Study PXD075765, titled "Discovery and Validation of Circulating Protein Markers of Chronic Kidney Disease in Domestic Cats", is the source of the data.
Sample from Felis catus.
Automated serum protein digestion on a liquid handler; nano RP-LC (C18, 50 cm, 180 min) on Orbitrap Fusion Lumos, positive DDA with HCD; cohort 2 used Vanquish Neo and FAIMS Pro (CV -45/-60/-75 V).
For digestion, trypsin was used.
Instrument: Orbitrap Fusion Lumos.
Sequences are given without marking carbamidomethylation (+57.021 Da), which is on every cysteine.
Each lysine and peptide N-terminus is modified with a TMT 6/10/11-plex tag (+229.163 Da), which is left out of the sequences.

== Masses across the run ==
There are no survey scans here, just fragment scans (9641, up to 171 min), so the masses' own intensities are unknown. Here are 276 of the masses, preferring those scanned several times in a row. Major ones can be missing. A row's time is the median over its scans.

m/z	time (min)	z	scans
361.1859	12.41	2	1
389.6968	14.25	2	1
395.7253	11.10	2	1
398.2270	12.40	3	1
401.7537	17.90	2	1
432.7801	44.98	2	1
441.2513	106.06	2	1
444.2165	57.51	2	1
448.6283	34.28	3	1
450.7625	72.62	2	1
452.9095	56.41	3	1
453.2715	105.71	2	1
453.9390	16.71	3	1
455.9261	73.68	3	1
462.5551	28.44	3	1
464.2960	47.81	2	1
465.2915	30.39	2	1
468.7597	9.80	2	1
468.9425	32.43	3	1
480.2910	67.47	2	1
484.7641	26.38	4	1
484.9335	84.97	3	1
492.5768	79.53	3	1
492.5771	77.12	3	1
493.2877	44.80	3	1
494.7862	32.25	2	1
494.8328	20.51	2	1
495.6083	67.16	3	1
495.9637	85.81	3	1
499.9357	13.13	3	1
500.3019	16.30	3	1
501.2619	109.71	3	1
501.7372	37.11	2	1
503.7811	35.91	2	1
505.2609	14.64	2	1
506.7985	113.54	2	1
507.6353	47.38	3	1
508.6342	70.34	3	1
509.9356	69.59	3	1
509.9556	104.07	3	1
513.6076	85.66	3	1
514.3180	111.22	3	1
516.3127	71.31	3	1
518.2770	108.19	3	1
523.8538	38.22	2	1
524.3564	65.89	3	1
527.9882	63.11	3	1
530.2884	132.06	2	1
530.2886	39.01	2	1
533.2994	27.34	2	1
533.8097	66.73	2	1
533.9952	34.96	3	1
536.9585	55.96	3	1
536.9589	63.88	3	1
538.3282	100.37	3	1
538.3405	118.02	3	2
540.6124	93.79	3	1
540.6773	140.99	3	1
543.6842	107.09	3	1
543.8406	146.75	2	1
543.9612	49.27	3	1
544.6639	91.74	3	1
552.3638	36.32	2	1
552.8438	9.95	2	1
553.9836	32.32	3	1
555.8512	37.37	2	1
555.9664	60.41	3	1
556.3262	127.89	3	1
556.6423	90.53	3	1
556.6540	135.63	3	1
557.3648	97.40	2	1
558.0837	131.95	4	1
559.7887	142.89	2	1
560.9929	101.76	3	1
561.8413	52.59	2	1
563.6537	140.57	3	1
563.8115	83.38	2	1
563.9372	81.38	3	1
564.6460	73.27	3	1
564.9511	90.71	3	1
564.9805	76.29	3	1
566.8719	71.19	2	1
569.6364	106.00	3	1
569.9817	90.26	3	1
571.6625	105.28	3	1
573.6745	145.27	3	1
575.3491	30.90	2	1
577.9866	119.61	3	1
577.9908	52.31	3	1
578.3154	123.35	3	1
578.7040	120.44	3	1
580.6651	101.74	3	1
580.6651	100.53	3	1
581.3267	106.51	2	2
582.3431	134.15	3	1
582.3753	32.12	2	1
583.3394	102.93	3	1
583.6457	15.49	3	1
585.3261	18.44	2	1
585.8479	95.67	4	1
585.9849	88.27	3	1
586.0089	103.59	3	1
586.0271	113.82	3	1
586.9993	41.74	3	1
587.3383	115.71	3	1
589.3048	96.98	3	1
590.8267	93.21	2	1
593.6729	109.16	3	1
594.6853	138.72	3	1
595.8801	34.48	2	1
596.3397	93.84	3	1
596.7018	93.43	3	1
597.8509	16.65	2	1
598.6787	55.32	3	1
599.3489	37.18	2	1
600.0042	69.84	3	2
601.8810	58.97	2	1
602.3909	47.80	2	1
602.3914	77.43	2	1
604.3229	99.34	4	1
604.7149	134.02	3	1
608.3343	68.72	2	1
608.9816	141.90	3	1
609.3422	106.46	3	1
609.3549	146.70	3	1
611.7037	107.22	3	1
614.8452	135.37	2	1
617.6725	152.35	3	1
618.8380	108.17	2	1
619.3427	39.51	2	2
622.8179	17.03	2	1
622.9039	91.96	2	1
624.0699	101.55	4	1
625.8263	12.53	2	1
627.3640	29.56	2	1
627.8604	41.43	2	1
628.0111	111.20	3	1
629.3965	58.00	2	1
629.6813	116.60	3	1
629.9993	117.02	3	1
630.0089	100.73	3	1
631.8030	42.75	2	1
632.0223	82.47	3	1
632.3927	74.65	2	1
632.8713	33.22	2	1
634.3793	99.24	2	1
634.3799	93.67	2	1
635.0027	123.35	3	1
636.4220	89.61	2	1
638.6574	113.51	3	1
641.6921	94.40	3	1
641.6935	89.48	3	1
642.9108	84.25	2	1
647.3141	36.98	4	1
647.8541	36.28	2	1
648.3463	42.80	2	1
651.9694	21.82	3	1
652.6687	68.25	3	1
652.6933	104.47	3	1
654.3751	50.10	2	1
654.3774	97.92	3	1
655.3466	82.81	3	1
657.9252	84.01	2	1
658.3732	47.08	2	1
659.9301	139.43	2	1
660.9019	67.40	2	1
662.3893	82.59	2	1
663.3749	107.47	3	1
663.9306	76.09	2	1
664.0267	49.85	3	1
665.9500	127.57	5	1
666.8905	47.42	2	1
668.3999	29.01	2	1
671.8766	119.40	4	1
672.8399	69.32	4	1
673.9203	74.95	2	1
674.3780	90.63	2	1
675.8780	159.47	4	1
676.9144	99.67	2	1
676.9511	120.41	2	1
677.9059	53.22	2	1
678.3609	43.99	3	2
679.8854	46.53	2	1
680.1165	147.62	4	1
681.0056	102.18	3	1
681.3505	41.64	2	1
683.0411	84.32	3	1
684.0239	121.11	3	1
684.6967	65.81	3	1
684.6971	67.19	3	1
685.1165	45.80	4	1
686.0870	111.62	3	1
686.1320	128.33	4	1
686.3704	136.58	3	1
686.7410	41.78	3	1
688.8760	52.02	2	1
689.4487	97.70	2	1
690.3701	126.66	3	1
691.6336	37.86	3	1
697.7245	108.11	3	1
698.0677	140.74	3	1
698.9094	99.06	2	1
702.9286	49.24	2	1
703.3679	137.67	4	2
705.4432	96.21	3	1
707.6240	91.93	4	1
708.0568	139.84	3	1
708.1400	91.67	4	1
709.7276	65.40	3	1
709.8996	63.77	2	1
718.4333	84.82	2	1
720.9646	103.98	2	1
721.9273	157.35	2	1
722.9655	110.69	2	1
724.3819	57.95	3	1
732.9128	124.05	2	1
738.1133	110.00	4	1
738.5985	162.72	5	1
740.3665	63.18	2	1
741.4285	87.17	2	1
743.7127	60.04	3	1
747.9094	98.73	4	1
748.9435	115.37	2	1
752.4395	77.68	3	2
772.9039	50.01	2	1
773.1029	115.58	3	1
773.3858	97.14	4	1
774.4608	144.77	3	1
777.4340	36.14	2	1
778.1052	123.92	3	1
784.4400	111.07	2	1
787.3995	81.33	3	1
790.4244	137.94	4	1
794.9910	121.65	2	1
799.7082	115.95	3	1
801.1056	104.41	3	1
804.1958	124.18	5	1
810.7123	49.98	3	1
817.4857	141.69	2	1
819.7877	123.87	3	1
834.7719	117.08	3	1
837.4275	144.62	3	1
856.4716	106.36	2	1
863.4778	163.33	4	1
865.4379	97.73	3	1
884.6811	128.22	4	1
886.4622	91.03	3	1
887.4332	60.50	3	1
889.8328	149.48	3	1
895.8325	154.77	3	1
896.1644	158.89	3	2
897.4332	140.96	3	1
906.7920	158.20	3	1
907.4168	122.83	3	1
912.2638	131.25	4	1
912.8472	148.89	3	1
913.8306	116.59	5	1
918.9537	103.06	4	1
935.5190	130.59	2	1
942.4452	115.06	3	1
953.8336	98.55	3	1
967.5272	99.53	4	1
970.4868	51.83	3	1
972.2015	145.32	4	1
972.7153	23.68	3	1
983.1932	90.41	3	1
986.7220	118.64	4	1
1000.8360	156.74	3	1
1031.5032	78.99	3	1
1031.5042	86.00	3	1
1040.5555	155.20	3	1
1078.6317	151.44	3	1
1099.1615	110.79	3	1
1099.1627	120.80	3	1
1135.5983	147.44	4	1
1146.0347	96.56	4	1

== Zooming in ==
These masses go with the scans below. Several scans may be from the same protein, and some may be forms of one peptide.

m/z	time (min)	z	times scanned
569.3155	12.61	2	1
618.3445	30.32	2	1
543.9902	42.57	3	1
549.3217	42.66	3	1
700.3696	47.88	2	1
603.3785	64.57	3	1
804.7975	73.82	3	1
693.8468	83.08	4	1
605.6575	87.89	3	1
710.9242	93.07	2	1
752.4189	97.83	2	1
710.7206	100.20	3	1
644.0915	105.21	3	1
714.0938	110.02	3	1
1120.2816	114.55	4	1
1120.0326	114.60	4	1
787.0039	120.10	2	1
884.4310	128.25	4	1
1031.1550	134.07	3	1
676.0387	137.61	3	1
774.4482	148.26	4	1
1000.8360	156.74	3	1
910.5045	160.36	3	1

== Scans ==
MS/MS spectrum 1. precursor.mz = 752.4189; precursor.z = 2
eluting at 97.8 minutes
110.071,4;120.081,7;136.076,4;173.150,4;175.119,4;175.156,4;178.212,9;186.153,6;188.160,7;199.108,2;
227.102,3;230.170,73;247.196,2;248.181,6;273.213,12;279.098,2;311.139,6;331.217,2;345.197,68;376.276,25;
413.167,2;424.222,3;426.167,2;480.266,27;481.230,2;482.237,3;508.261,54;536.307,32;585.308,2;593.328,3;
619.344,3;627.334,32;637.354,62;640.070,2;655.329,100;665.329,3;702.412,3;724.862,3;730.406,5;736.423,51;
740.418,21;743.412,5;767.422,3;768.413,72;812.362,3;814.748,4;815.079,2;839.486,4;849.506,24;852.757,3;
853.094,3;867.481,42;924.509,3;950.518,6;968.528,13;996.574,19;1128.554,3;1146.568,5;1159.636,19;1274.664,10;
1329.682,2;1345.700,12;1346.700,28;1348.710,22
Likeliest peptide: DYFIVTCK
Conf.: 99%
Lower-ranked matches: none found
From: complement subcomponent C1r (C1R, A0ABI7YST5)
Assignments: [(120.081, "imm(F)"), (136.076, "imm(Y)"), (230.170, "intact tag"), (311.139, "int YF"), (345.197, "b1"), (376.276, "y1"), (424.222, "int YFI"), (480.266, "a2"), (508.261, "b2"), (536.307, "y2"), (619.344, "y3-H2O"), (627.334, "a3"), (637.354, "y3"), (655.329, "b3"), (736.423, "y4"), (740.418, "a4"), (743.412, "prec-H2O(2+)"), (768.413, "b4"), (839.486, "a5"), (849.506, "y5"), (867.481, "b5"), (950.518, "b6-H2O"), (968.528, "b6"), (996.574, "y6"), (1128.554, "b7"), (1159.636, "y7")]

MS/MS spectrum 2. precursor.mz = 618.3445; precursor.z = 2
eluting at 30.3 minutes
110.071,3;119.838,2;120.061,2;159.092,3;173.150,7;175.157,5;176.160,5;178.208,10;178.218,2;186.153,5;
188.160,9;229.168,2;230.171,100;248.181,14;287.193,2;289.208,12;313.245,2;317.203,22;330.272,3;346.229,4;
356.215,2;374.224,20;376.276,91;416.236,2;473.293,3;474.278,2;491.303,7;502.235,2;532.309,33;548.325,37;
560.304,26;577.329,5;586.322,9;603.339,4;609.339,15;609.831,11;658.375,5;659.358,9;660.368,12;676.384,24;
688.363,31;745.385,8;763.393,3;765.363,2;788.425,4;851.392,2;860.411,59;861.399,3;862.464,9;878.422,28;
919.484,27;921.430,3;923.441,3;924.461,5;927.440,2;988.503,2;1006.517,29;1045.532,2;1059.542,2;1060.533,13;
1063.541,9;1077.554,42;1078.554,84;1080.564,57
Likeliest peptide: SGWQGDK
Conf.: 99%
Lower-ranked matches: none found
From: Vitamin K-dependent protein S (PROS1, A0ABI7XN73)
Assignments: [(159.092, "imm(W)"), (230.171, "intact tag"), (289.208, "a1"), (317.203, "b1"), (346.229, "a2"), (356.215, "b2-H2O"), (374.224, "b2"), (376.276, "y1"), (473.293, "y2-H2O"), (474.278, "y2-NH3"), (491.303, "y2"), (532.309, "a3"), (548.325, "y3"), (560.304, "b3"), (609.339, "prec-H2O(2+)"), (609.831, "prec-NH3(2+)"), (658.375, "y4-H2O"), (659.358, "y4-NH3"), (660.368, "a4"), (676.384, "y4"), (688.363, "b4"), (745.385, "b5"), (860.411, "b6"), (862.464, "y5"), (919.484, "y6")]

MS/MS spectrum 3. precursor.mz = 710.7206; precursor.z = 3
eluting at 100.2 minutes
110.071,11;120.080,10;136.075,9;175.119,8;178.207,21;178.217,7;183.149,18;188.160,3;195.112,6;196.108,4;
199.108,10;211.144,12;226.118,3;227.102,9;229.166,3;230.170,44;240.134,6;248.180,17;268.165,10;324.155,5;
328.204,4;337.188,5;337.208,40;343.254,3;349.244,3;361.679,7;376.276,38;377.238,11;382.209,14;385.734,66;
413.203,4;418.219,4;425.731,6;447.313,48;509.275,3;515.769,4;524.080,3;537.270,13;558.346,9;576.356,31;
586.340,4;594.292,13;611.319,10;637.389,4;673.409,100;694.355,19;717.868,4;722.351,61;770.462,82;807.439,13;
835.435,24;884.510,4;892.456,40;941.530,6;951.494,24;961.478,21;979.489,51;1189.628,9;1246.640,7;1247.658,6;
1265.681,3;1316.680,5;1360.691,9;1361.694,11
Likeliest peptide: FCGQLGSPLGNPPEAK
Conf.: 99%
Lower-ranked matches: none found
From: complement subcomponent C1r (C1R, A0ABI7YST5)
Assignments: [(120.080, "imm(F)"), (183.149, "int PL-CO"), (195.112, "int PP"), (199.108, "int PE-CO"), (211.144, "int PL"), (227.102, "int PE"), (230.170, "intact tag"), (268.165, "int PLG"), (324.155, "int PPE"), (328.204, "y4-H2O(2+)"), (337.208, "y4(2+)"), (349.244, "a1"), (376.276, "y1"), (377.238, "b1"), (382.209, "int PLGN"), (385.734, "y5(2+)"), (447.313, "y2"), (509.275, "a2"), (537.270, "b2"), (558.346, "y3-H2O"), (576.356, "y3"), (594.292, "b3"), (673.409, "y4"), (694.355, "a4"), (722.351, "b4"), (770.462, "y5"), (807.439, "a5"), (835.435, "b5"), (884.510, "y6"), (892.456, "b6"), (941.530, "y7"), (951.494, "a7"), (961.478, "b7-H2O"), (979.489, "b7"), (1189.628, "b9"), (1246.640, "b10"), (1360.691, "b11"), (1361.694, "b11 M+1")]

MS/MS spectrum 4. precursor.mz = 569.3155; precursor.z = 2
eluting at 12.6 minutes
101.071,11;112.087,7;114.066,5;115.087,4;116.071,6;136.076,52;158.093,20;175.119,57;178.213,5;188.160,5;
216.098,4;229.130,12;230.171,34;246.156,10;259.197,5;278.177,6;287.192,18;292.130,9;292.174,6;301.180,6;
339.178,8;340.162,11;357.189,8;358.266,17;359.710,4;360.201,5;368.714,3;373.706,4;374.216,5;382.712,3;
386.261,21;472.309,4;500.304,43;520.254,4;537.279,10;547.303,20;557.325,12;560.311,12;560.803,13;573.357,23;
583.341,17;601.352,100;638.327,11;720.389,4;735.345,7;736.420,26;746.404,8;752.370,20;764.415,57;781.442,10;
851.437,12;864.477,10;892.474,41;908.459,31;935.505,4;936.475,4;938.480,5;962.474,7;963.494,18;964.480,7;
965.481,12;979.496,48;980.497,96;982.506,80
Likeliest peptide: GVNTYQAR
Conf.: 99%
Lower-ranked matches: none found
From: complement subcomponent C1r (C1R, A0ABI7YST5)
Assignments: [(101.071, "imm(Q)"), (112.087, "imm(R-NH3)"), (136.076, "imm(Y)"), (158.093, "y1-NH3"), (175.119, "y1"), (216.098, "int NT"), (229.130, "y2-NH3"), (230.171, "intact tag"), (246.156, "y2"), (259.197, "a1"), (287.192, "b1"), (292.130, "int YQ"), (357.189, "y3-NH3"), (358.266, "a2"), (374.216, "y3"), (386.261, "b2"), (472.309, "a3"), (500.304, "b3"), (520.254, "y4-NH3"), (537.279, "y4"), (560.311, "prec-H2O(2+)"), (560.803, "prec-NH3(2+)"), (573.357, "a4"), (583.341, "b4-H2O"), (601.352, "b4"), (638.327, "y5"), (735.345, "y6-NH3"), (736.420, "a5"), (746.404, "b5-H2O"), (752.370, "y6"), (764.415, "b5"), (851.437, "y7"), (864.477, "a6"), (892.474, "b6")]

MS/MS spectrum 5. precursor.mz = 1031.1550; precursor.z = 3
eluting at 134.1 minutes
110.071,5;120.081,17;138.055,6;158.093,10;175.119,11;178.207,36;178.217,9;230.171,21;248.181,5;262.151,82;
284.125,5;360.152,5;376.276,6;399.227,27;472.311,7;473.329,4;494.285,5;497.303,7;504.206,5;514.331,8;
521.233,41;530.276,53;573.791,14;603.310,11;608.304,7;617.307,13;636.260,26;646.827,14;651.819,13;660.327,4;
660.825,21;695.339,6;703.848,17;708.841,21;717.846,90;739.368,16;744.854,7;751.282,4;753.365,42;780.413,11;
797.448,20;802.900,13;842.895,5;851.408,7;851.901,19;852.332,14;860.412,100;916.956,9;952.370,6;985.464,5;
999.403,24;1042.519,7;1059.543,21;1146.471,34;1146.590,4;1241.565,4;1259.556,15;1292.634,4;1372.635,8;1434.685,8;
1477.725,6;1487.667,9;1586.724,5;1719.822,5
Likeliest peptide: QRPADFDSSSNAVDLLFFTDDSGDSR
Conf.: 99%
Lower-ranked matches: none found
From: complement subcomponent C1r (C1R, A0ABI7YST5)
Assignments: [(120.081, "imm(F)"), (158.093, "y1-NH3"), (175.119, "y1"), (230.171, "intact tag"), (262.151, "y2"), (284.125, "int PAD"), (360.152, "y3-NH3"), (399.227, "b5(2+)"), (497.303, "b2-NH3"), (504.206, "y5-NH3"), (514.331, "b2"), (521.233, "y5"), (530.276, "b7(2+)"), (573.791, "b8(2+)"), (608.304, "b9-H2O(2+)"), (617.307, "b9(2+)"), (636.260, "y6"), (651.819, "b10-H2O(2+)"), (660.825, "b10(2+)"), (708.841, "b11-H2O(2+)"), (717.846, "b11(2+)"), (744.854, "b12-NH3(2+)"), (751.282, "y7"), (753.365, "b12(2+)"), (797.448, "b5"), (802.900, "b13(2+)"), (851.408, "b14-H2O(2+)"), (851.901, "b14-NH3(2+)"), (852.332, "y8"), (860.412, "b14(2+)"), (916.956, "b15(2+)"), (999.403, "y9"), (1042.519, "b7-NH3"), (1059.543, "b7"), (1146.471, "y10"), (1259.556, "y11"), (1372.635, "y12"), (1434.685, "b11"), (1487.667, "y13"), (1586.724, "y14"), (1719.822, "b14")]

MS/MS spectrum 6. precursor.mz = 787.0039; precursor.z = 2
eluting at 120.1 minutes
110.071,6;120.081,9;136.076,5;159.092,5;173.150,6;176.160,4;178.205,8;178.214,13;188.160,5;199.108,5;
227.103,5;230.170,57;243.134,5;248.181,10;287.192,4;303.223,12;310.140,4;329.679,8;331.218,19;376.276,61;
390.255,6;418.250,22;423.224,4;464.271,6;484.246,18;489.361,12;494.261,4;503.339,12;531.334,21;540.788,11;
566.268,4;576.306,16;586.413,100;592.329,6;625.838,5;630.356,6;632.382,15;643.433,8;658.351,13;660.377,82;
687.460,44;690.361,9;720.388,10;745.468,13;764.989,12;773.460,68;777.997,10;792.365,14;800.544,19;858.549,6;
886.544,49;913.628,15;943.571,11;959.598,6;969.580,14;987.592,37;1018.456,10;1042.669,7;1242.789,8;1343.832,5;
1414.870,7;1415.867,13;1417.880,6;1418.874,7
Likeliest peptide: TSLELLTPLK
Conf.: 99%
Lower-ranked matches: none found
From: Vitamin K-dependent protein S (PROS1, A0ABI7XN73)
Assignments: [(199.108, "int TP"), (230.170, "intact tag"), (243.134, "int LE"), (303.223, "a1"), (331.218, "b1"), (376.276, "y1"), (390.255, "a2"), (418.250, "b2"), (489.361, "y2"), (503.339, "a3"), (531.334, "b3"), (586.413, "y3"), (632.382, "a4"), (660.377, "b4"), (687.460, "y4"), (745.468, "a5"), (773.460, "b5"), (777.997, "prec-H2O(2+)"), (800.544, "y5"), (858.549, "a6"), (886.544, "b6"), (913.628, "y6"), (959.598, "a7"), (969.580, "b7-H2O"), (987.592, "b7"), (1042.669, "y7"), (1242.789, "y9")]

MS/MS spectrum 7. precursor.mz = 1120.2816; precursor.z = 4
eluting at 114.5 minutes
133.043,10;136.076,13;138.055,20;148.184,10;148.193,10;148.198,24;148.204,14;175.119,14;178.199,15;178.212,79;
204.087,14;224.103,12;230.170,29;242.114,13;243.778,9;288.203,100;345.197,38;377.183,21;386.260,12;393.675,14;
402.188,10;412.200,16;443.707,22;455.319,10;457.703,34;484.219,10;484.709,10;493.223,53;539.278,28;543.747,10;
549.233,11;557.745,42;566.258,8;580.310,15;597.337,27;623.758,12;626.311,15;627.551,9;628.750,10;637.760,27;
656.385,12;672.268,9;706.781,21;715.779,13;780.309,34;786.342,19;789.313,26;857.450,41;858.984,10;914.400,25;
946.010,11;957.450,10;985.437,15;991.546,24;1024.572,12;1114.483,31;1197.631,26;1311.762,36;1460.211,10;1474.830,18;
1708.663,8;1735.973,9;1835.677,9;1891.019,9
Likeliest peptide: N(deam)GHSCQAECSSELYTEPSGYVSSLEYPKPYPPDLR with an M+1 precursor
Conf.: 90%
Lower-ranked matches: none found
From: complement subcomponent C1r (C1R, A0ABI7YST5)
Assignments: [(133.043, "imm(C(cam))"), (136.076, "imm(Y)"), (175.119, "y1"), (224.103, "int PSG-H2O"), (230.170, "intact tag"), (242.114, "int PSG"), (288.203, "y2"), (345.197, "b1"), (393.675, "b5(2+)"), (455.319, "int PK"), (457.703, "b6(2+)"), (484.219, "b7-H2O(2+)"), (484.709, "b7-NH3(2+)"), (493.223, "b7(2+)"), (539.278, "b3"), (549.233, "b8-NH3(2+)"), (557.745, "b8(2+)"), (580.310, "y5-NH3"), (597.337, "y5"), (626.311, "b4"), (628.750, "b9-H2O(2+)"), (637.760, "b9(2+)"), (656.385, "y9(2+)"), (672.268, "b10-H2O(2+)"), (715.779, "b11-H2O(2+)"), (780.309, "b12-H2O(2+)"), (786.342, "b5"), (789.313, "b12(2+)"), (857.450, "y7"), (858.984, "y12(2+)"), (914.400, "b6"), (946.010, "y14(2+)"), (985.437, "b7"), (1114.483, "b8"), (1197.631, "y19(2+)"), (1311.762, "y9"), (1474.830, "y10"), (1891.019, "y14")]

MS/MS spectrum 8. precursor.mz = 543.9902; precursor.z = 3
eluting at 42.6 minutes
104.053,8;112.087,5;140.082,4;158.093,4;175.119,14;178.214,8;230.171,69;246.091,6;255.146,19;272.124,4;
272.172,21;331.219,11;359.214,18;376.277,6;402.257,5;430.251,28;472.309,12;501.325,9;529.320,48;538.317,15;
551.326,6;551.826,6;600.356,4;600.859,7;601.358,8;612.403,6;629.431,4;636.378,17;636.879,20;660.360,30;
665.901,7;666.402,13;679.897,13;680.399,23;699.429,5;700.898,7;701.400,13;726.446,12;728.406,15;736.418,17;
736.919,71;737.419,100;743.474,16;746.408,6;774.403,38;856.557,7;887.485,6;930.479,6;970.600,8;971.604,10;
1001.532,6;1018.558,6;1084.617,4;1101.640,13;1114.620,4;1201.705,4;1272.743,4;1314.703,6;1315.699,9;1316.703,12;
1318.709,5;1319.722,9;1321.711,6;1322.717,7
Likeliest peptide: EAVMNINKPR
Conf.: 99%
Lower-ranked matches: none found
From: Vitamin K-dependent protein S (PROS1, A0ABI7XN73)
Assignments: [(104.053, "imm(M)"), (112.087, "imm(R-NH3)"), (158.093, "y1-NH3"), (175.119, "y1"), (230.171, "intact tag"), (246.091, "int MN"), (255.146, "y2-NH3"), (272.172, "y2"), (331.219, "a1"), (359.214, "b1"), (402.257, "a2"), (430.251, "b2"), (472.309, "int NK"), (501.325, "a3"), (529.320, "b3"), (538.317, "prec-NH3(3+)"), (551.326, "y7(2+)"), (551.826, "y7(2+) M+1"), (600.859, "y8(2+)"), (601.358, "y8(2+) M+1"), (612.403, "y3-NH3"), (629.431, "y3"), (636.378, "y9(2+)"), (636.879, "y9(2+) M+1"), (660.360, "b4"), (679.897, "b8(2+)"), (726.446, "y4-NH3"), (743.474, "y4"), (746.408, "a5"), (774.403, "b5"), (856.557, "y5"), (887.485, "b6"), (970.600, "y6"), (1001.532, "b7"), (1084.617, "y7-NH3"), (1101.640, "y7")]

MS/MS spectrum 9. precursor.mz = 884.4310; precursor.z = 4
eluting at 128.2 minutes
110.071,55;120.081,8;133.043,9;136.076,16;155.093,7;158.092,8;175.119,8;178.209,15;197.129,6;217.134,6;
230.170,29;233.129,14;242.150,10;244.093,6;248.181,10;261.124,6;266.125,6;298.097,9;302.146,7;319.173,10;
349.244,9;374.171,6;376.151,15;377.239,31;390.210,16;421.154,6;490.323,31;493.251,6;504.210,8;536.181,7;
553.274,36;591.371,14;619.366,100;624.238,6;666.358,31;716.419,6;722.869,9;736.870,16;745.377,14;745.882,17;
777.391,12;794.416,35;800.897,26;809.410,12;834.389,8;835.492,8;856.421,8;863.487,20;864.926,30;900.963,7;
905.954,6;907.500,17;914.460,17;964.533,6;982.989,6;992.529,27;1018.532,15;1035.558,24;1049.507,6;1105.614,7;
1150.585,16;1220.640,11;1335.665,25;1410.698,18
Likeliest peptide: FLEPFEIDDHQQVHCPYDQLQIYASGR
Conf.: 99%
Lower-ranked matches: none found
From: complement subcomponent C1r (C1R, A0ABI7YST5)
Assignments: [(110.071, "imm(H)"), (120.081, "imm(F)"), (133.043, "imm(C(cam))"), (136.076, "imm(Y)"), (158.092, "y1-NH3"), (175.119, "y1"), (230.170, "intact tag"), (233.129, "int PY-CO"), (242.150, "int QL"), (244.093, "int DQ"), (261.124, "int PY"), (266.125, "int HQ"), (298.097, "int HC"), (302.146, "y3-NH3"), (319.173, "y3"), (349.244, "a1"), (374.171, "int EPF"), (376.151, "int PYD"), (377.239, "b1"), (390.210, "y4"), (421.154, "int CPY"), (490.323, "b2"), (493.251, "int HQQV"), (504.210, "int PYDQ"), (536.181, "int CPYD"), (553.274, "y5"), (591.371, "a3"), (619.366, "b3"), (666.358, "y6"), (716.419, "b4"), (736.870, "b10(2+)"), (777.391, "y7-NH3"), (794.416, "y7"), (800.897, "b11(2+)"), (835.492, "a5"), (863.487, "b5"), (864.926, "b12(2+)"), (905.954, "b13-NH3(2+)"), (907.500, "y8"), (914.460, "b13(2+)"), (964.533, "a6"), (982.989, "b14(2+)"), (992.529, "b6"), (1018.532, "y9-NH3"), (1035.558, "y9"), (1105.614, "b7"), (1150.585, "y10"), (1220.640, "b8"), (1335.665, "b9"), (1410.698, "y12")]

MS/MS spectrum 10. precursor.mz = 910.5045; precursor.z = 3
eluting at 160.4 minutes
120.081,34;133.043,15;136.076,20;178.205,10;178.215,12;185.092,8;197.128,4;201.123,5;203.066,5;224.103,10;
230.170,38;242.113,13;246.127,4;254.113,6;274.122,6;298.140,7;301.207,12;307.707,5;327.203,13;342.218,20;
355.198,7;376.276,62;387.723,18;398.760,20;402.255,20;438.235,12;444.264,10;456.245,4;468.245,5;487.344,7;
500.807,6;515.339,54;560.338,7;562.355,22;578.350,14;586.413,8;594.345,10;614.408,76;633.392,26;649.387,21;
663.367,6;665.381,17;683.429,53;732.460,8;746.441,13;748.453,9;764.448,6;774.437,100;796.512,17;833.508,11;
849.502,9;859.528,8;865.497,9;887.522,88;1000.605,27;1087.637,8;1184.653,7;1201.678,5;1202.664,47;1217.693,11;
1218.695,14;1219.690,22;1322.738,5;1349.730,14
Likeliest peptide: ATLVCLISDFYPSSLTVAWK
Conf.: 99%
Lower-ranked matches: none found
From: Ig lambda variable (A0A291NH94)
Assignments: [(120.081, "imm(F)"), (133.043, "imm(C(cam))"), (136.076, "imm(Y)"), (185.092, "int PS"), (201.123, "int IS"), (203.066, "int SD"), (230.170, "intact tag"), (246.127, "int CL-CO"), (274.122, "int CL"), (301.207, "b1"), (376.276, "y1"), (402.255, "b2"), (487.344, "a3"), (515.339, "b3"), (562.355, "y2"), (586.413, "a4"), (614.408, "b4"), (633.392, "y3"), (732.460, "y4"), (746.441, "a5"), (774.437, "b5"), (833.508, "y5"), (859.528, "a6"), (887.522, "b6"), (1000.605, "b7"), (1087.637, "b8"), (1184.653, "b9-H2O"), (1202.664, "b9"), (1349.730, "b10")]

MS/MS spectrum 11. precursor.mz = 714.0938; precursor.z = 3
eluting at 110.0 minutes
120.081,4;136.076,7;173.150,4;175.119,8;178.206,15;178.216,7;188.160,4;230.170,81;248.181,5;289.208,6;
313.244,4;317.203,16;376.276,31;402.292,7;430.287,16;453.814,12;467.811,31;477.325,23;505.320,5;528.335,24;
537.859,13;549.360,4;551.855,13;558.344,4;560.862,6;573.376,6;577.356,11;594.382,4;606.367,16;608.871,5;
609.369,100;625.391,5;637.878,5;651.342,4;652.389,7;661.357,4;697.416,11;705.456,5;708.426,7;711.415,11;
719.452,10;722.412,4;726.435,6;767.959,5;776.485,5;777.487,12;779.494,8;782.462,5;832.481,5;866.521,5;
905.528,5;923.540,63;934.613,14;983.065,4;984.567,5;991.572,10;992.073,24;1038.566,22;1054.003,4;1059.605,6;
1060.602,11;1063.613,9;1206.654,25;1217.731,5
Likeliest peptide: SLFKPAN(deam)GFLETK
Conf.: 99%
Lower-ranked matches: none found
From: Vitamin K-dependent protein S (PROS1, A0ABI7XN73)
Assignments: [(120.081, "imm(F)"), (230.170, "intact tag"), (289.208, "a1"), (317.203, "b1"), (376.276, "y1"), (402.292, "a2"), (430.287, "b2"), (467.811, "b4(2+)"), (477.325, "y2"), (549.360, "a3"), (551.855, "b6(2+)"), (577.356, "b3"), (606.367, "y3"), (609.369, "b7(2+)"), (637.878, "b8(2+)"), (711.415, "b9(2+)"), (719.452, "y4"), (767.959, "b10(2+)"), (782.462, "y10(2+)"), (832.481, "b11(2+)"), (866.521, "y5"), (905.528, "y6-H2O"), (923.540, "y6"), (934.613, "b4"), (1038.566, "y7"), (1206.654, "y9"), (1217.731, "b7")]

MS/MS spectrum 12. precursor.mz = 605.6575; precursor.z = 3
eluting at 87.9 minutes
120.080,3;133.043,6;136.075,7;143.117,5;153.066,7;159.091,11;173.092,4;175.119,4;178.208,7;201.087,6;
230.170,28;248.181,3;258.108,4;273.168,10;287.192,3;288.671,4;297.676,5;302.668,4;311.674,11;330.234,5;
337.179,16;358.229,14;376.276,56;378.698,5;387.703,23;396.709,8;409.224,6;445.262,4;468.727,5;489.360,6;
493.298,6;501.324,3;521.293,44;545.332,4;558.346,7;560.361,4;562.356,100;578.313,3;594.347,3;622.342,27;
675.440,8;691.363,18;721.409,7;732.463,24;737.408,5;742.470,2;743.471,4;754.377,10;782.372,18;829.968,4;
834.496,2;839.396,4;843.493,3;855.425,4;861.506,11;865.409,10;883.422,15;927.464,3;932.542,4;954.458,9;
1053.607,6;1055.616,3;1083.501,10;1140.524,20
Likeliest peptide: GAYTCTAEGIWK
Conf.: 99%
Lower-ranked matches: none found
From: complement subcomponent C1r (C1R, A0ABI7YST5)
Assignments: [(133.043, "imm(C(cam))"), (136.075, "imm(Y)"), (159.091, "imm(W)"), (173.092, "int TA"), (201.087, "int AE"), (230.170, "intact tag"), (258.108, "int AEG"), (273.168, "y2-NH3(2+)"), (287.192, "b1"), (330.234, "a2"), (358.229, "b2"), (376.276, "y1"), (493.298, "a3"), (521.293, "b3"), (545.332, "y2-NH3"), (562.356, "y2"), (594.347, "a4"), (622.342, "b4"), (675.440, "y3"), (732.463, "y4"), (754.377, "a5"), (782.372, "b5"), (843.493, "y5-H2O"), (855.425, "a6"), (861.506, "y5"), (865.409, "b6-H2O"), (883.422, "b6"), (932.542, "y6"), (954.458, "b7"), (1083.501, "b8"), (1140.524, "b9")]

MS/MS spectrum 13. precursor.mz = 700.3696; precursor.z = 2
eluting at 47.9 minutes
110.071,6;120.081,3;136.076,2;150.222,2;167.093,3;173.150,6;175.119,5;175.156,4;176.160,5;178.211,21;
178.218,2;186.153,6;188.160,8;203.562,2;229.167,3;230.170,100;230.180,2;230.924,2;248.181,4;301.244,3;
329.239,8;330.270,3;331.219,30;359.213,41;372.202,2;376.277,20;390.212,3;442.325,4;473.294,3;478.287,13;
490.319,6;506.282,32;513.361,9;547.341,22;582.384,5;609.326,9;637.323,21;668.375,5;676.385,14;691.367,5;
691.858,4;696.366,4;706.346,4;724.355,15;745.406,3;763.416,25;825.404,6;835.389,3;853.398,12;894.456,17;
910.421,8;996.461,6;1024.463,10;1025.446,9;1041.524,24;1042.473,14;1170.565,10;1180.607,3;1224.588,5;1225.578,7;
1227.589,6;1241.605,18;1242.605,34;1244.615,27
Likeliest peptide: EFMSEGNK
Conf.: 99%
Lower-ranked matches: none found
From: complement subcomponent C1r (C1R, A0ABI7YST5)
Assignments: [(120.081, "imm(F)"), (230.170, "intact tag"), (331.219, "a1"), (359.213, "b1"), (376.277, "y1"), (473.294, "y2-NH3"), (478.287, "a2"), (490.319, "y2"), (506.282, "b2"), (547.341, "y3"), (609.326, "a3"), (637.323, "b3"), (676.385, "y4"), (691.367, "prec-H2O(2+)"), (691.858, "prec-NH3(2+)"), (706.346, "b4-H2O"), (724.355, "b4"), (745.406, "y5-H2O"), (763.416, "y5"), (825.404, "a5"), (835.389, "b5-H2O"), (853.398, "b5"), (894.456, "y6"), (910.421, "b6"), (996.461, "a7"), (1024.463, "b7"), (1041.524, "y7")]

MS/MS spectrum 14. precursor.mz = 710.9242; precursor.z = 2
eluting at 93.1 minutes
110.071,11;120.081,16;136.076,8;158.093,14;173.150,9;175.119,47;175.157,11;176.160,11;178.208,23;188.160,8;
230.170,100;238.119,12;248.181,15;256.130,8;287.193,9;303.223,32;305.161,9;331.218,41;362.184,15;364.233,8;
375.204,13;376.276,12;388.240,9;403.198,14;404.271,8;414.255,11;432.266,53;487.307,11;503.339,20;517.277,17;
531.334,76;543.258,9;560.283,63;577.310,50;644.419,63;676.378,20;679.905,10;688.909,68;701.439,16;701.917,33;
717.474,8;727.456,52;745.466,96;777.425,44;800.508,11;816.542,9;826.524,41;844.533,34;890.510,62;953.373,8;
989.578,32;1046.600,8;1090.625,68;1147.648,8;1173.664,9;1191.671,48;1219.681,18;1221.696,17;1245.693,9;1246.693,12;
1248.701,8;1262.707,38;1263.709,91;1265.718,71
Likeliest peptide: TTVITVPTGFR
Conf.: 99%
Lower-ranked matches: none found
From: complement subcomponent C1r (C1R, A0ABI7YST5)
Assignments: [(120.081, "imm(F)"), (158.093, "y1-NH3"), (175.119, "y1"), (230.170, "intact tag"), (238.119, "int PTG-H2O"), (256.130, "int PTG"), (303.223, "a1"), (305.161, "y2-NH3"), (331.218, "b1"), (362.184, "y3-NH3"), (403.198, "int PTGF"), (404.271, "a2"), (414.255, "b2-H2O"), (432.266, "b2"), (503.339, "a3"), (531.334, "b3"), (560.283, "y5-NH3"), (577.310, "y5"), (644.419, "b4"), (676.378, "y6"), (701.917, "prec-H2O(2+)"), (717.474, "a5"), (727.456, "b5-H2O"), (745.466, "b5"), (777.425, "y7"), (816.542, "a6"), (826.524, "b6-H2O"), (844.533, "b6"), (890.510, "y8"), (989.578, "y9"), (1090.625, "y10")]

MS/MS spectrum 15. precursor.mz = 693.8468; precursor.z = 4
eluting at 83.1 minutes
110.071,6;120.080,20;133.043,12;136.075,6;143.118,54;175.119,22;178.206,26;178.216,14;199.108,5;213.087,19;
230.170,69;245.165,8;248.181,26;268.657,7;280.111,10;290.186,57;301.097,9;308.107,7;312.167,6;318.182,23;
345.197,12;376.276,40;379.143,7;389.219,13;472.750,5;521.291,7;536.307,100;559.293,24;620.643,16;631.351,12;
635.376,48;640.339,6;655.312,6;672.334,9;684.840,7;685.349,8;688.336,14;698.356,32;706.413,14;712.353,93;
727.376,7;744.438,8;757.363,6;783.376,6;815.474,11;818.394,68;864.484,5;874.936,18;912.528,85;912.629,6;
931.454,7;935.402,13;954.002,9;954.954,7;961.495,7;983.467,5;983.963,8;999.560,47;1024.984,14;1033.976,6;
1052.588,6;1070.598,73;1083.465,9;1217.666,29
Likeliest peptide: DVDECSMKPDICGTAVCK
Conf.: 99%
Lower-ranked matches: none found
From: Vitamin K-dependent protein S (PROS1, A0ABI7XN73)
Assignments: [(133.043, "imm(C(cam))"), (230.170, "intact tag"), (268.657, "y2(2+)"), (345.197, "b1"), (376.276, "y1"), (536.307, "y2"), (559.293, "b3"), (635.376, "y3"), (688.336, "b4"), (706.413, "y4"), (712.353, "b8(2+)"), (818.394, "b10(2+)"), (864.484, "y6"), (874.936, "b11(2+)"), (935.402, "b6"), (954.002, "y13-H2O(2+)"), (954.954, "b12(2+)"), (983.467, "b13(2+)"), (983.963, "b13(2+) M+1"), (1024.984, "b14-H2O(2+)"), (1033.976, "b14(2+)")]

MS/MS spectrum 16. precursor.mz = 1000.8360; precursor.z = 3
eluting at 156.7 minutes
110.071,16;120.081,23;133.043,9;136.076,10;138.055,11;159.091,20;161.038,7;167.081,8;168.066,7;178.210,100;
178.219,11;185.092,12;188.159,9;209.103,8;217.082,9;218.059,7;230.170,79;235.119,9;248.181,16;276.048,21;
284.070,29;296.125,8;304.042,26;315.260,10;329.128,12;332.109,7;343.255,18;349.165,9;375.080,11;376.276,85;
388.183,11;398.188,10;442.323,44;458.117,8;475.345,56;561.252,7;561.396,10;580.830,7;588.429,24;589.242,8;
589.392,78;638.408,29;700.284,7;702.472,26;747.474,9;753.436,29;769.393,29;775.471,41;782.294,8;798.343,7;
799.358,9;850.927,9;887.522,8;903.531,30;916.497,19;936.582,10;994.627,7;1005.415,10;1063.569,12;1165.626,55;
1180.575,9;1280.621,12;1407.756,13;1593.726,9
Likeliest peptide: LVFWQFDLEPSEGCFYDYVK
Conf.: 99%
Lower-ranked matches: none found
From: complement subcomponent C1r (C1R, A0ABI7YST5)
Assignments: [(120.081, "imm(F)"), (133.043, "imm(C(cam))"), (136.076, "imm(Y)"), (159.091, "imm(W)"), (167.081, "int PS-H2O"), (185.092, "int PS"), (217.082, "int SE"), (218.059, "int GC"), (230.170, "intact tag"), (315.260, "a1"), (343.255, "b1"), (376.276, "y1"), (442.323, "b2"), (475.345, "y2"), (561.396, "a3"), (589.392, "b3"), (638.408, "y3"), (747.474, "a4"), (753.436, "y4"), (775.471, "b4"), (903.531, "b5"), (916.497, "y5"), (1063.569, "y6"), (1165.626, "b7"), (1280.621, "y8"), (1407.756, "b9")]

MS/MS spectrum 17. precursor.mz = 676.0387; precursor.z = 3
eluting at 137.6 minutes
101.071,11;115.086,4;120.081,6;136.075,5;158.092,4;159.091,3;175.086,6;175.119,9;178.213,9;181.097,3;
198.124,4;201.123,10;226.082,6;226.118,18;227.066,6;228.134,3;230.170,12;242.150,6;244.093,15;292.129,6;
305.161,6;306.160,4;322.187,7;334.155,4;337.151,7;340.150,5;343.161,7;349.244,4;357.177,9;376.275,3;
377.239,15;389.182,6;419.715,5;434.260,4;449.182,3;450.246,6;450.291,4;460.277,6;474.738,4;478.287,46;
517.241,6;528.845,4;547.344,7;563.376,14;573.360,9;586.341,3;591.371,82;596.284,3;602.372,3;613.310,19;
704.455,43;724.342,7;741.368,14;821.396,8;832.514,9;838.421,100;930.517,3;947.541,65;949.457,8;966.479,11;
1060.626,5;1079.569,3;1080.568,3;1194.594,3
Likeliest peptide: FTIIQDLQPQYQFR
Conf.: 99%
Lower-ranked matches: none found
From: complement subcomponent C1r (C1R, A0ABI7YST5)
Assignments: [(101.071, "imm(Q)"), (120.081, "imm(F)"), (136.075, "imm(Y)"), (158.092, "y1-NH3"), (175.119, "y1"), (198.124, "int QP-CO"), (226.118, "int QP"), (230.170, "intact tag"), (242.150, "int IQ"), (244.093, "int QD"), (292.129, "int QY"), (305.161, "y2-NH3"), (322.187, "y2"), (349.244, "a1"), (357.177, "int IQD"), (377.239, "b1"), (389.182, "int PQY"), (419.715, "y6(2+)"), (450.246, "y3"), (450.291, "a2"), (460.277, "b2-H2O"), (478.287, "b2"), (517.241, "int QPQY"), (563.376, "a3"), (573.360, "b3-H2O"), (591.371, "b3"), (596.284, "y4-NH3"), (613.310, "y4"), (704.455, "b4"), (724.342, "y5-NH3"), (741.368, "y5"), (821.396, "y6-NH3"), (832.514, "b5"), (838.421, "y6"), (930.517, "b6-NH3"), (947.541, "b6"), (949.457, "y7-NH3"), (966.479, "y7"), (1060.626, "b7"), (1079.569, "y8"), (1080.568, "y8 M+1"), (1194.594, "y9")]

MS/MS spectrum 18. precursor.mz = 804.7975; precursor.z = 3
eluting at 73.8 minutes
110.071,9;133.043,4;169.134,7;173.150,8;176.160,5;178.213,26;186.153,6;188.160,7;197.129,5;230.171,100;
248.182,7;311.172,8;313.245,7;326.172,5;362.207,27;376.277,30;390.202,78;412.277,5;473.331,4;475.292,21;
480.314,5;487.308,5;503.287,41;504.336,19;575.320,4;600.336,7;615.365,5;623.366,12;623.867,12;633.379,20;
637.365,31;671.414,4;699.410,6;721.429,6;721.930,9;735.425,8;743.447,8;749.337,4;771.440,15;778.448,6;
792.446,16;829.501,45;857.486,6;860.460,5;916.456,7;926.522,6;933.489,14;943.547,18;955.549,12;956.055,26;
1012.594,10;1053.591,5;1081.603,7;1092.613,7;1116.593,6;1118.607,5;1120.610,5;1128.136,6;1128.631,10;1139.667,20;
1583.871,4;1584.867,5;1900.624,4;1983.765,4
Likeliest peptide: CLPVCGKPVNPVEQK
Conf.: 99%
Lower-ranked matches: none found
From: complement subcomponent C1r (C1R, A0ABI7YST5)
Assignments: [(133.043, "imm(C(cam))"), (169.134, "int PV-CO"), (197.129, "int PV"), (230.171, "intact tag"), (311.172, "int PVN"), (326.172, "int PVE"), (362.207, "a1"), (376.277, "y1"), (390.202, "b1"), (475.292, "a2"), (487.308, "y2-NH3"), (503.287, "b2"), (504.336, "y2"), (575.320, "int CGK"), (600.336, "b3"), (615.365, "y3-H2O"), (633.379, "y3"), (637.365, "b7(2+)"), (671.414, "a4"), (699.410, "b4"), (735.425, "b9(2+)"), (771.440, "int PVCGK"), (792.446, "b10(2+)"), (829.501, "y5"), (857.486, "y11(2+)"), (916.456, "b6"), (926.522, "y6-NH3"), (943.547, "y6"), (955.549, "y13(2+)"), (956.055, "y13(2+) M+1"), (1139.667, "y8")]

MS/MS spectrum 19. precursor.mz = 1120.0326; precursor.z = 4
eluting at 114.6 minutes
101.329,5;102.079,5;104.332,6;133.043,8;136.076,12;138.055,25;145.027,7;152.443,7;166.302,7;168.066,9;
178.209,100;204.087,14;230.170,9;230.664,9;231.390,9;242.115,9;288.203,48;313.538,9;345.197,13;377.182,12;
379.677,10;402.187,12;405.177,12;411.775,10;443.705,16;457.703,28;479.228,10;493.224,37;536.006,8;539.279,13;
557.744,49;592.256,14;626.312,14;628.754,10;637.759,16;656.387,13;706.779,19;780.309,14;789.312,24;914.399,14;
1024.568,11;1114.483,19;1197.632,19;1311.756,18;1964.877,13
Likeliest peptide: N(deam)GHSCQAECSSELYTEPSGYVSSLEYPKPYPPDLR
Conf.: 90%
Lower-ranked matches: none found
From: complement subcomponent C1r (C1R, A0ABI7YST5)
Assignments: [(133.043, "imm(C(cam))"), (136.076, "imm(Y)"), (230.170, "intact tag"), (242.115, "int PSG"), (288.203, "y2"), (345.197, "b1"), (405.177, "int PSGY"), (457.703, "b6(2+)"), (493.224, "b7(2+)"), (539.279, "b3"), (557.744, "b8(2+)"), (626.312, "b4"), (628.754, "b9-H2O(2+)"), (637.759, "b9(2+)"), (656.387, "y9(2+)"), (780.309, "b12-H2O(2+)"), (789.312, "b12(2+)"), (914.399, "b6"), (1114.483, "b8"), (1197.632, "y19(2+)"), (1311.756, "y9")]

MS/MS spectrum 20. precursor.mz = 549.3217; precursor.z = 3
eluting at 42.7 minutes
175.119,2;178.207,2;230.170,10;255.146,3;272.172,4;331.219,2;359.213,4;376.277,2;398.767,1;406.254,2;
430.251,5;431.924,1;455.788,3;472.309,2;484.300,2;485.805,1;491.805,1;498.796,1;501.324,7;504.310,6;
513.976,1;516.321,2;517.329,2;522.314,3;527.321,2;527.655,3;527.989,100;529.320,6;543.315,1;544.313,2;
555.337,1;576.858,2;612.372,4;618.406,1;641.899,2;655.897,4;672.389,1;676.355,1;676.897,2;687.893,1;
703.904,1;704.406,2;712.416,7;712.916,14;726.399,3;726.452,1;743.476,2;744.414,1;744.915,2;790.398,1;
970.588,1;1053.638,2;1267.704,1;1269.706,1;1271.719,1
Compared with scan 8, the neutral mass is about 15.99 Da heavier. Recurring here: that scan's b1, b2, b3, y1, y2 and y4. Shifted by that mass, divided by the ion's charge: that scan's b4 to 676.355, b5 to 790.398, b8(2+) to 687.893.
Likeliest peptide: EAVM(ox)NINKPR
Conf.: 99%
Lower-ranked matches: none found
From: Vitamin K-dependent protein S (PROS1, A0ABI7XN73)
Assignments: [(175.119, "y1"), (230.170, "intact tag"), (255.146, "y2-NH3"), (272.172, "y2"), (331.219, "a1"), (359.213, "b1"), (430.251, "b2"), (485.805, "y6(2+)"), (501.324, "a3"), (527.989, "prec-CH4SO(3+)"), (529.320, "b3"), (543.315, "prec-H2O(3+)"), (676.355, "b4"), (687.893, "b8(2+)"), (726.399, "b5-CH4SO"), (726.452, "y4-NH3"), (743.476, "y4"), (790.398, "b5"), (1053.638, "y7-CH4SO")]

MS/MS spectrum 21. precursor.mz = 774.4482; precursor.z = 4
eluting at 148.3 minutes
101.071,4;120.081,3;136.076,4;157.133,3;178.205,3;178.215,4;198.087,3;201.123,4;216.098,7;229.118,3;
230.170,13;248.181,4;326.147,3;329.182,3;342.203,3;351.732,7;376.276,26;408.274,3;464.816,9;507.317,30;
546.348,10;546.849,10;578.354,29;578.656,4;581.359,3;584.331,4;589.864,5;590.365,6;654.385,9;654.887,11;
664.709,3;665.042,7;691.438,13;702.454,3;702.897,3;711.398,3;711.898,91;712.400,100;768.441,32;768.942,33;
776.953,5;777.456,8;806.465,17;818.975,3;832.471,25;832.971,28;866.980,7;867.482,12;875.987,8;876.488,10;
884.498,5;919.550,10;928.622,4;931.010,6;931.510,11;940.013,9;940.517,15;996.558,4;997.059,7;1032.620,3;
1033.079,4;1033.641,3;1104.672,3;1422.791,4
Likeliest peptide: KDIIYSEDLQSQLAILDIAMK
Conf.: 99%
Lower-ranked matches: none found
From: Vitamin K-dependent protein S (PROS1, A0ABI7XN73)
Assignments: [(101.071, "imm(Q)"), (136.076, "imm(Y)"), (198.087, "int QS-H2O"), (201.123, "int DI-CO"), (216.098, "int QS"), (229.118, "int DI"), (230.170, "intact tag"), (329.182, "int LQS"), (342.203, "int DII"), (351.732, "b2(2+)"), (376.276, "y1"), (408.274, "b3(2+)"), (464.816, "b4(2+)"), (507.317, "y2"), (546.348, "b5(2+)"), (546.849, "b5(2+) M+1"), (578.354, "y3"), (589.864, "b6(2+)"), (590.365, "b6(2+) M+1"), (654.385, "b7(2+)"), (654.887, "b7(2+) M+1"), (691.438, "y4"), (702.454, "b2"), (702.897, "b8-H2O(2+)"), (711.898, "b8(2+)"), (712.400, "b8(2+) M+1"), (768.441, "b9(2+)"), (768.942, "b9(2+) M+1"), (806.465, "y5"), (832.471, "b10(2+)"), (832.971, "b10(2+) M+1"), (866.980, "b11-H2O(2+)"), (867.482, "b11-H2O(2+) M+1"), (875.987, "b11(2+)"), (876.488, "b11(2+) M+1"), (919.550, "y6"), (928.622, "b4"), (931.010, "b12-H2O(2+)"), (931.510, "b12-NH3(2+)"), (940.013, "b12(2+)"), (940.517, "b12(2+) M+1"), (996.558, "b13(2+)"), (997.059, "b13(2+) M+1"), (1422.791, "b8")]

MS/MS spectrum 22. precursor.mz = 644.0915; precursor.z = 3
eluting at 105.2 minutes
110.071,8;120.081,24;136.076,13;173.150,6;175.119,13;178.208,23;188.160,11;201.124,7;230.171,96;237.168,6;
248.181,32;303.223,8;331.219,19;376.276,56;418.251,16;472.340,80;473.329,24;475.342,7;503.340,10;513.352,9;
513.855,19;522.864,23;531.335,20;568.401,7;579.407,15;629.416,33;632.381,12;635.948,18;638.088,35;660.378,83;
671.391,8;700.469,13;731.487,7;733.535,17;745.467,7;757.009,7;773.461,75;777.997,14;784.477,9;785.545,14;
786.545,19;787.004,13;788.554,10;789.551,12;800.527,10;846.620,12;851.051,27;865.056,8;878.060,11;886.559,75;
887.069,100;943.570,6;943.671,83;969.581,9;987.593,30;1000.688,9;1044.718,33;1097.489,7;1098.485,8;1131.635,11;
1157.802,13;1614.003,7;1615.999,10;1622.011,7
Relative to scan 6, the neutral mass is about 357.26 Da heavier. Recurring here: scan 6's b1, b2, b3, b4, b5, b7 and y1. Moved by the same mass: that scan's y2 to 846.620 (y3 here), y3 to 943.671 (y4 here), y4 to 1044.718 (y5 here), y5 to 1157.802 (y6 here).
Likeliest peptide: TSLELLTPLKK
Conf.: 99%
Lower-ranked matches: none found
From: Vitamin K-dependent protein S (PROS1, A0ABI7XN73)
Assignments: [(201.124, "int SL"), (230.171, "intact tag"), (303.223, "a1"), (331.219, "b1"), (376.276, "y1"), (418.251, "b2"), (472.340, "y4(2+)"), (503.340, "a3"), (513.855, "y5-H2O(2+)"), (522.864, "y5(2+)"), (531.335, "b3"), (568.401, "int PLK"), (579.407, "y6(2+)"), (632.381, "a4"), (635.948, "y7(2+)"), (638.088, "prec-H2O(3+)"), (660.378, "b4"), (700.469, "y8(2+)"), (733.535, "y2"), (745.467, "a5"), (757.009, "y9(2+)"), (773.461, "b5"), (777.997, "b10(2+)"), (800.527, "y10(2+)"), (846.620, "y3"), (943.671, "y4"), (969.581, "b7-H2O"), (987.593, "b7"), (1044.718, "y5"), (1157.802, "y6")]

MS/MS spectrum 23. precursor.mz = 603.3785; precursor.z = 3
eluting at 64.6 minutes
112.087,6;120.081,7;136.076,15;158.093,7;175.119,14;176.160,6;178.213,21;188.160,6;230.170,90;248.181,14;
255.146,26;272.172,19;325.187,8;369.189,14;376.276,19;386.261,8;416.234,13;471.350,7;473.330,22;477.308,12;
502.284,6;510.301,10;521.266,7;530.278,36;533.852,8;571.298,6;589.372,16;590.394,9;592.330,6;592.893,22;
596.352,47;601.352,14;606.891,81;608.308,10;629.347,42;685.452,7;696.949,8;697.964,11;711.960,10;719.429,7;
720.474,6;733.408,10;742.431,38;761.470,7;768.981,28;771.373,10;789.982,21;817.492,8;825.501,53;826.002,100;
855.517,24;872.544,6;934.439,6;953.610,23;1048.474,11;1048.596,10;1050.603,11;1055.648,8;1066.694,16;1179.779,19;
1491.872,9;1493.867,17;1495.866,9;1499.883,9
Likeliest peptide: GENVLIKPINPR
Conf.: 99%
Lower-ranked matches: none found
From: Vitamin K-dependent protein S (PROS1, A0ABI7XN73)
Assignments: [(112.087, "imm(R-NH3)"), (158.093, "y1-NH3"), (175.119, "y1"), (230.170, "intact tag"), (255.146, "y2-NH3"), (272.172, "y2"), (325.187, "int PIN"), (369.189, "y3-NH3"), (416.234, "b2"), (471.350, "int IK"), (477.308, "y6(2+)"), (502.284, "a3"), (530.278, "b3"), (533.852, "y7(2+)"), (590.394, "y8(2+)"), (596.352, "y5"), (601.352, "a4"), (606.891, "b7(2+)"), (629.347, "b4"), (696.949, "y10(2+)"), (711.960, "b9(2+)"), (742.431, "b5"), (761.470, "y11(2+)"), (768.981, "b10(2+)"), (855.517, "b6"), (953.610, "y6"), (1066.694, "y7"), (1179.779, "y8")]

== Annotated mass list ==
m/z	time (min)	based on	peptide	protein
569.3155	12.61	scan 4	GVNTYQAR	C1R
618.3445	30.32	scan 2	SGWQGDK	PROS1
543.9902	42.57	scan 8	EAVMNINKPR	PROS1
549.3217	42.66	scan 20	EAVM(ox)NINKPR	PROS1
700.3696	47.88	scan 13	EFMSEGNK	C1R
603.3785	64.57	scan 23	GENVLIKPINPR	PROS1
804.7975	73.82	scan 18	CLPVCGKPVNPVEQK	C1R
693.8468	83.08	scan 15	DVDECSMKPDICGTAVCK	PROS1
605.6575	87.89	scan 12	GAYTCTAEGIWK	C1R
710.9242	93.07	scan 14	TTVITVPTGFR	C1R
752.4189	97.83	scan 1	DYFIVTCK	C1R
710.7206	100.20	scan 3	FCGQLGSPLGNPPEAK	C1R
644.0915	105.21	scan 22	TSLELLTPLKK	PROS1
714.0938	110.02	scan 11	SLFKPAN(deam)GFLETK	PROS1
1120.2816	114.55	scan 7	N(deam)GHSCQAECSSELYTEPSGYVSSLEYPKPYPPDLR with an M+1 precursor	C1R
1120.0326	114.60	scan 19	N(deam)GHSCQAECSSELYTEPSGYVSSLEYPKPYPPDLR	C1R
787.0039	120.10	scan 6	TSLELLTPLK	PROS1
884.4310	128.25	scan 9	FLEPFEIDDHQQVHCPYDQLQIYASGR	C1R
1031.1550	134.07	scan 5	QRPADFDSSSNAVDLLFFTDDSGDSR	C1R
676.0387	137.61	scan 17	FTIIQDLQPQYQFR	C1R
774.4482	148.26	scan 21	KDIIYSEDLQSQLAILDIAMK	PROS1
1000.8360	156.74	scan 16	LVFWQFDLEPSEGCFYDYVK	C1R
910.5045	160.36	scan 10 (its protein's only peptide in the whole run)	ATLVCLISDFYPSSLTVAWK	Ig lambda variable (A0A291NH94) (rests on one peptide)

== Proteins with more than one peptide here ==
- Scans 1, 3, 4, 5, 7, 9, 12, 13, 14, 16, 17, 18 and 19: 12 peptides of complement subcomponent C1r (C1R, A0ABI7YST5). These scans cover residues 91-101, 104-123, 134-157, 231-265, 282-308, 317-342, 364-385, 440-447, 471-482 and 493-507 of its 754 residues.
- Scans 2, 6, 8, 11, 15, 20, 21, 22 and 23: 8 peptides of Vitamin K-dependent protein S (PROS1, A0ABI7XN73). These scans cover residues 189-195, 243-260, 444-466, 476-487 and 623-653 of its 717 residues.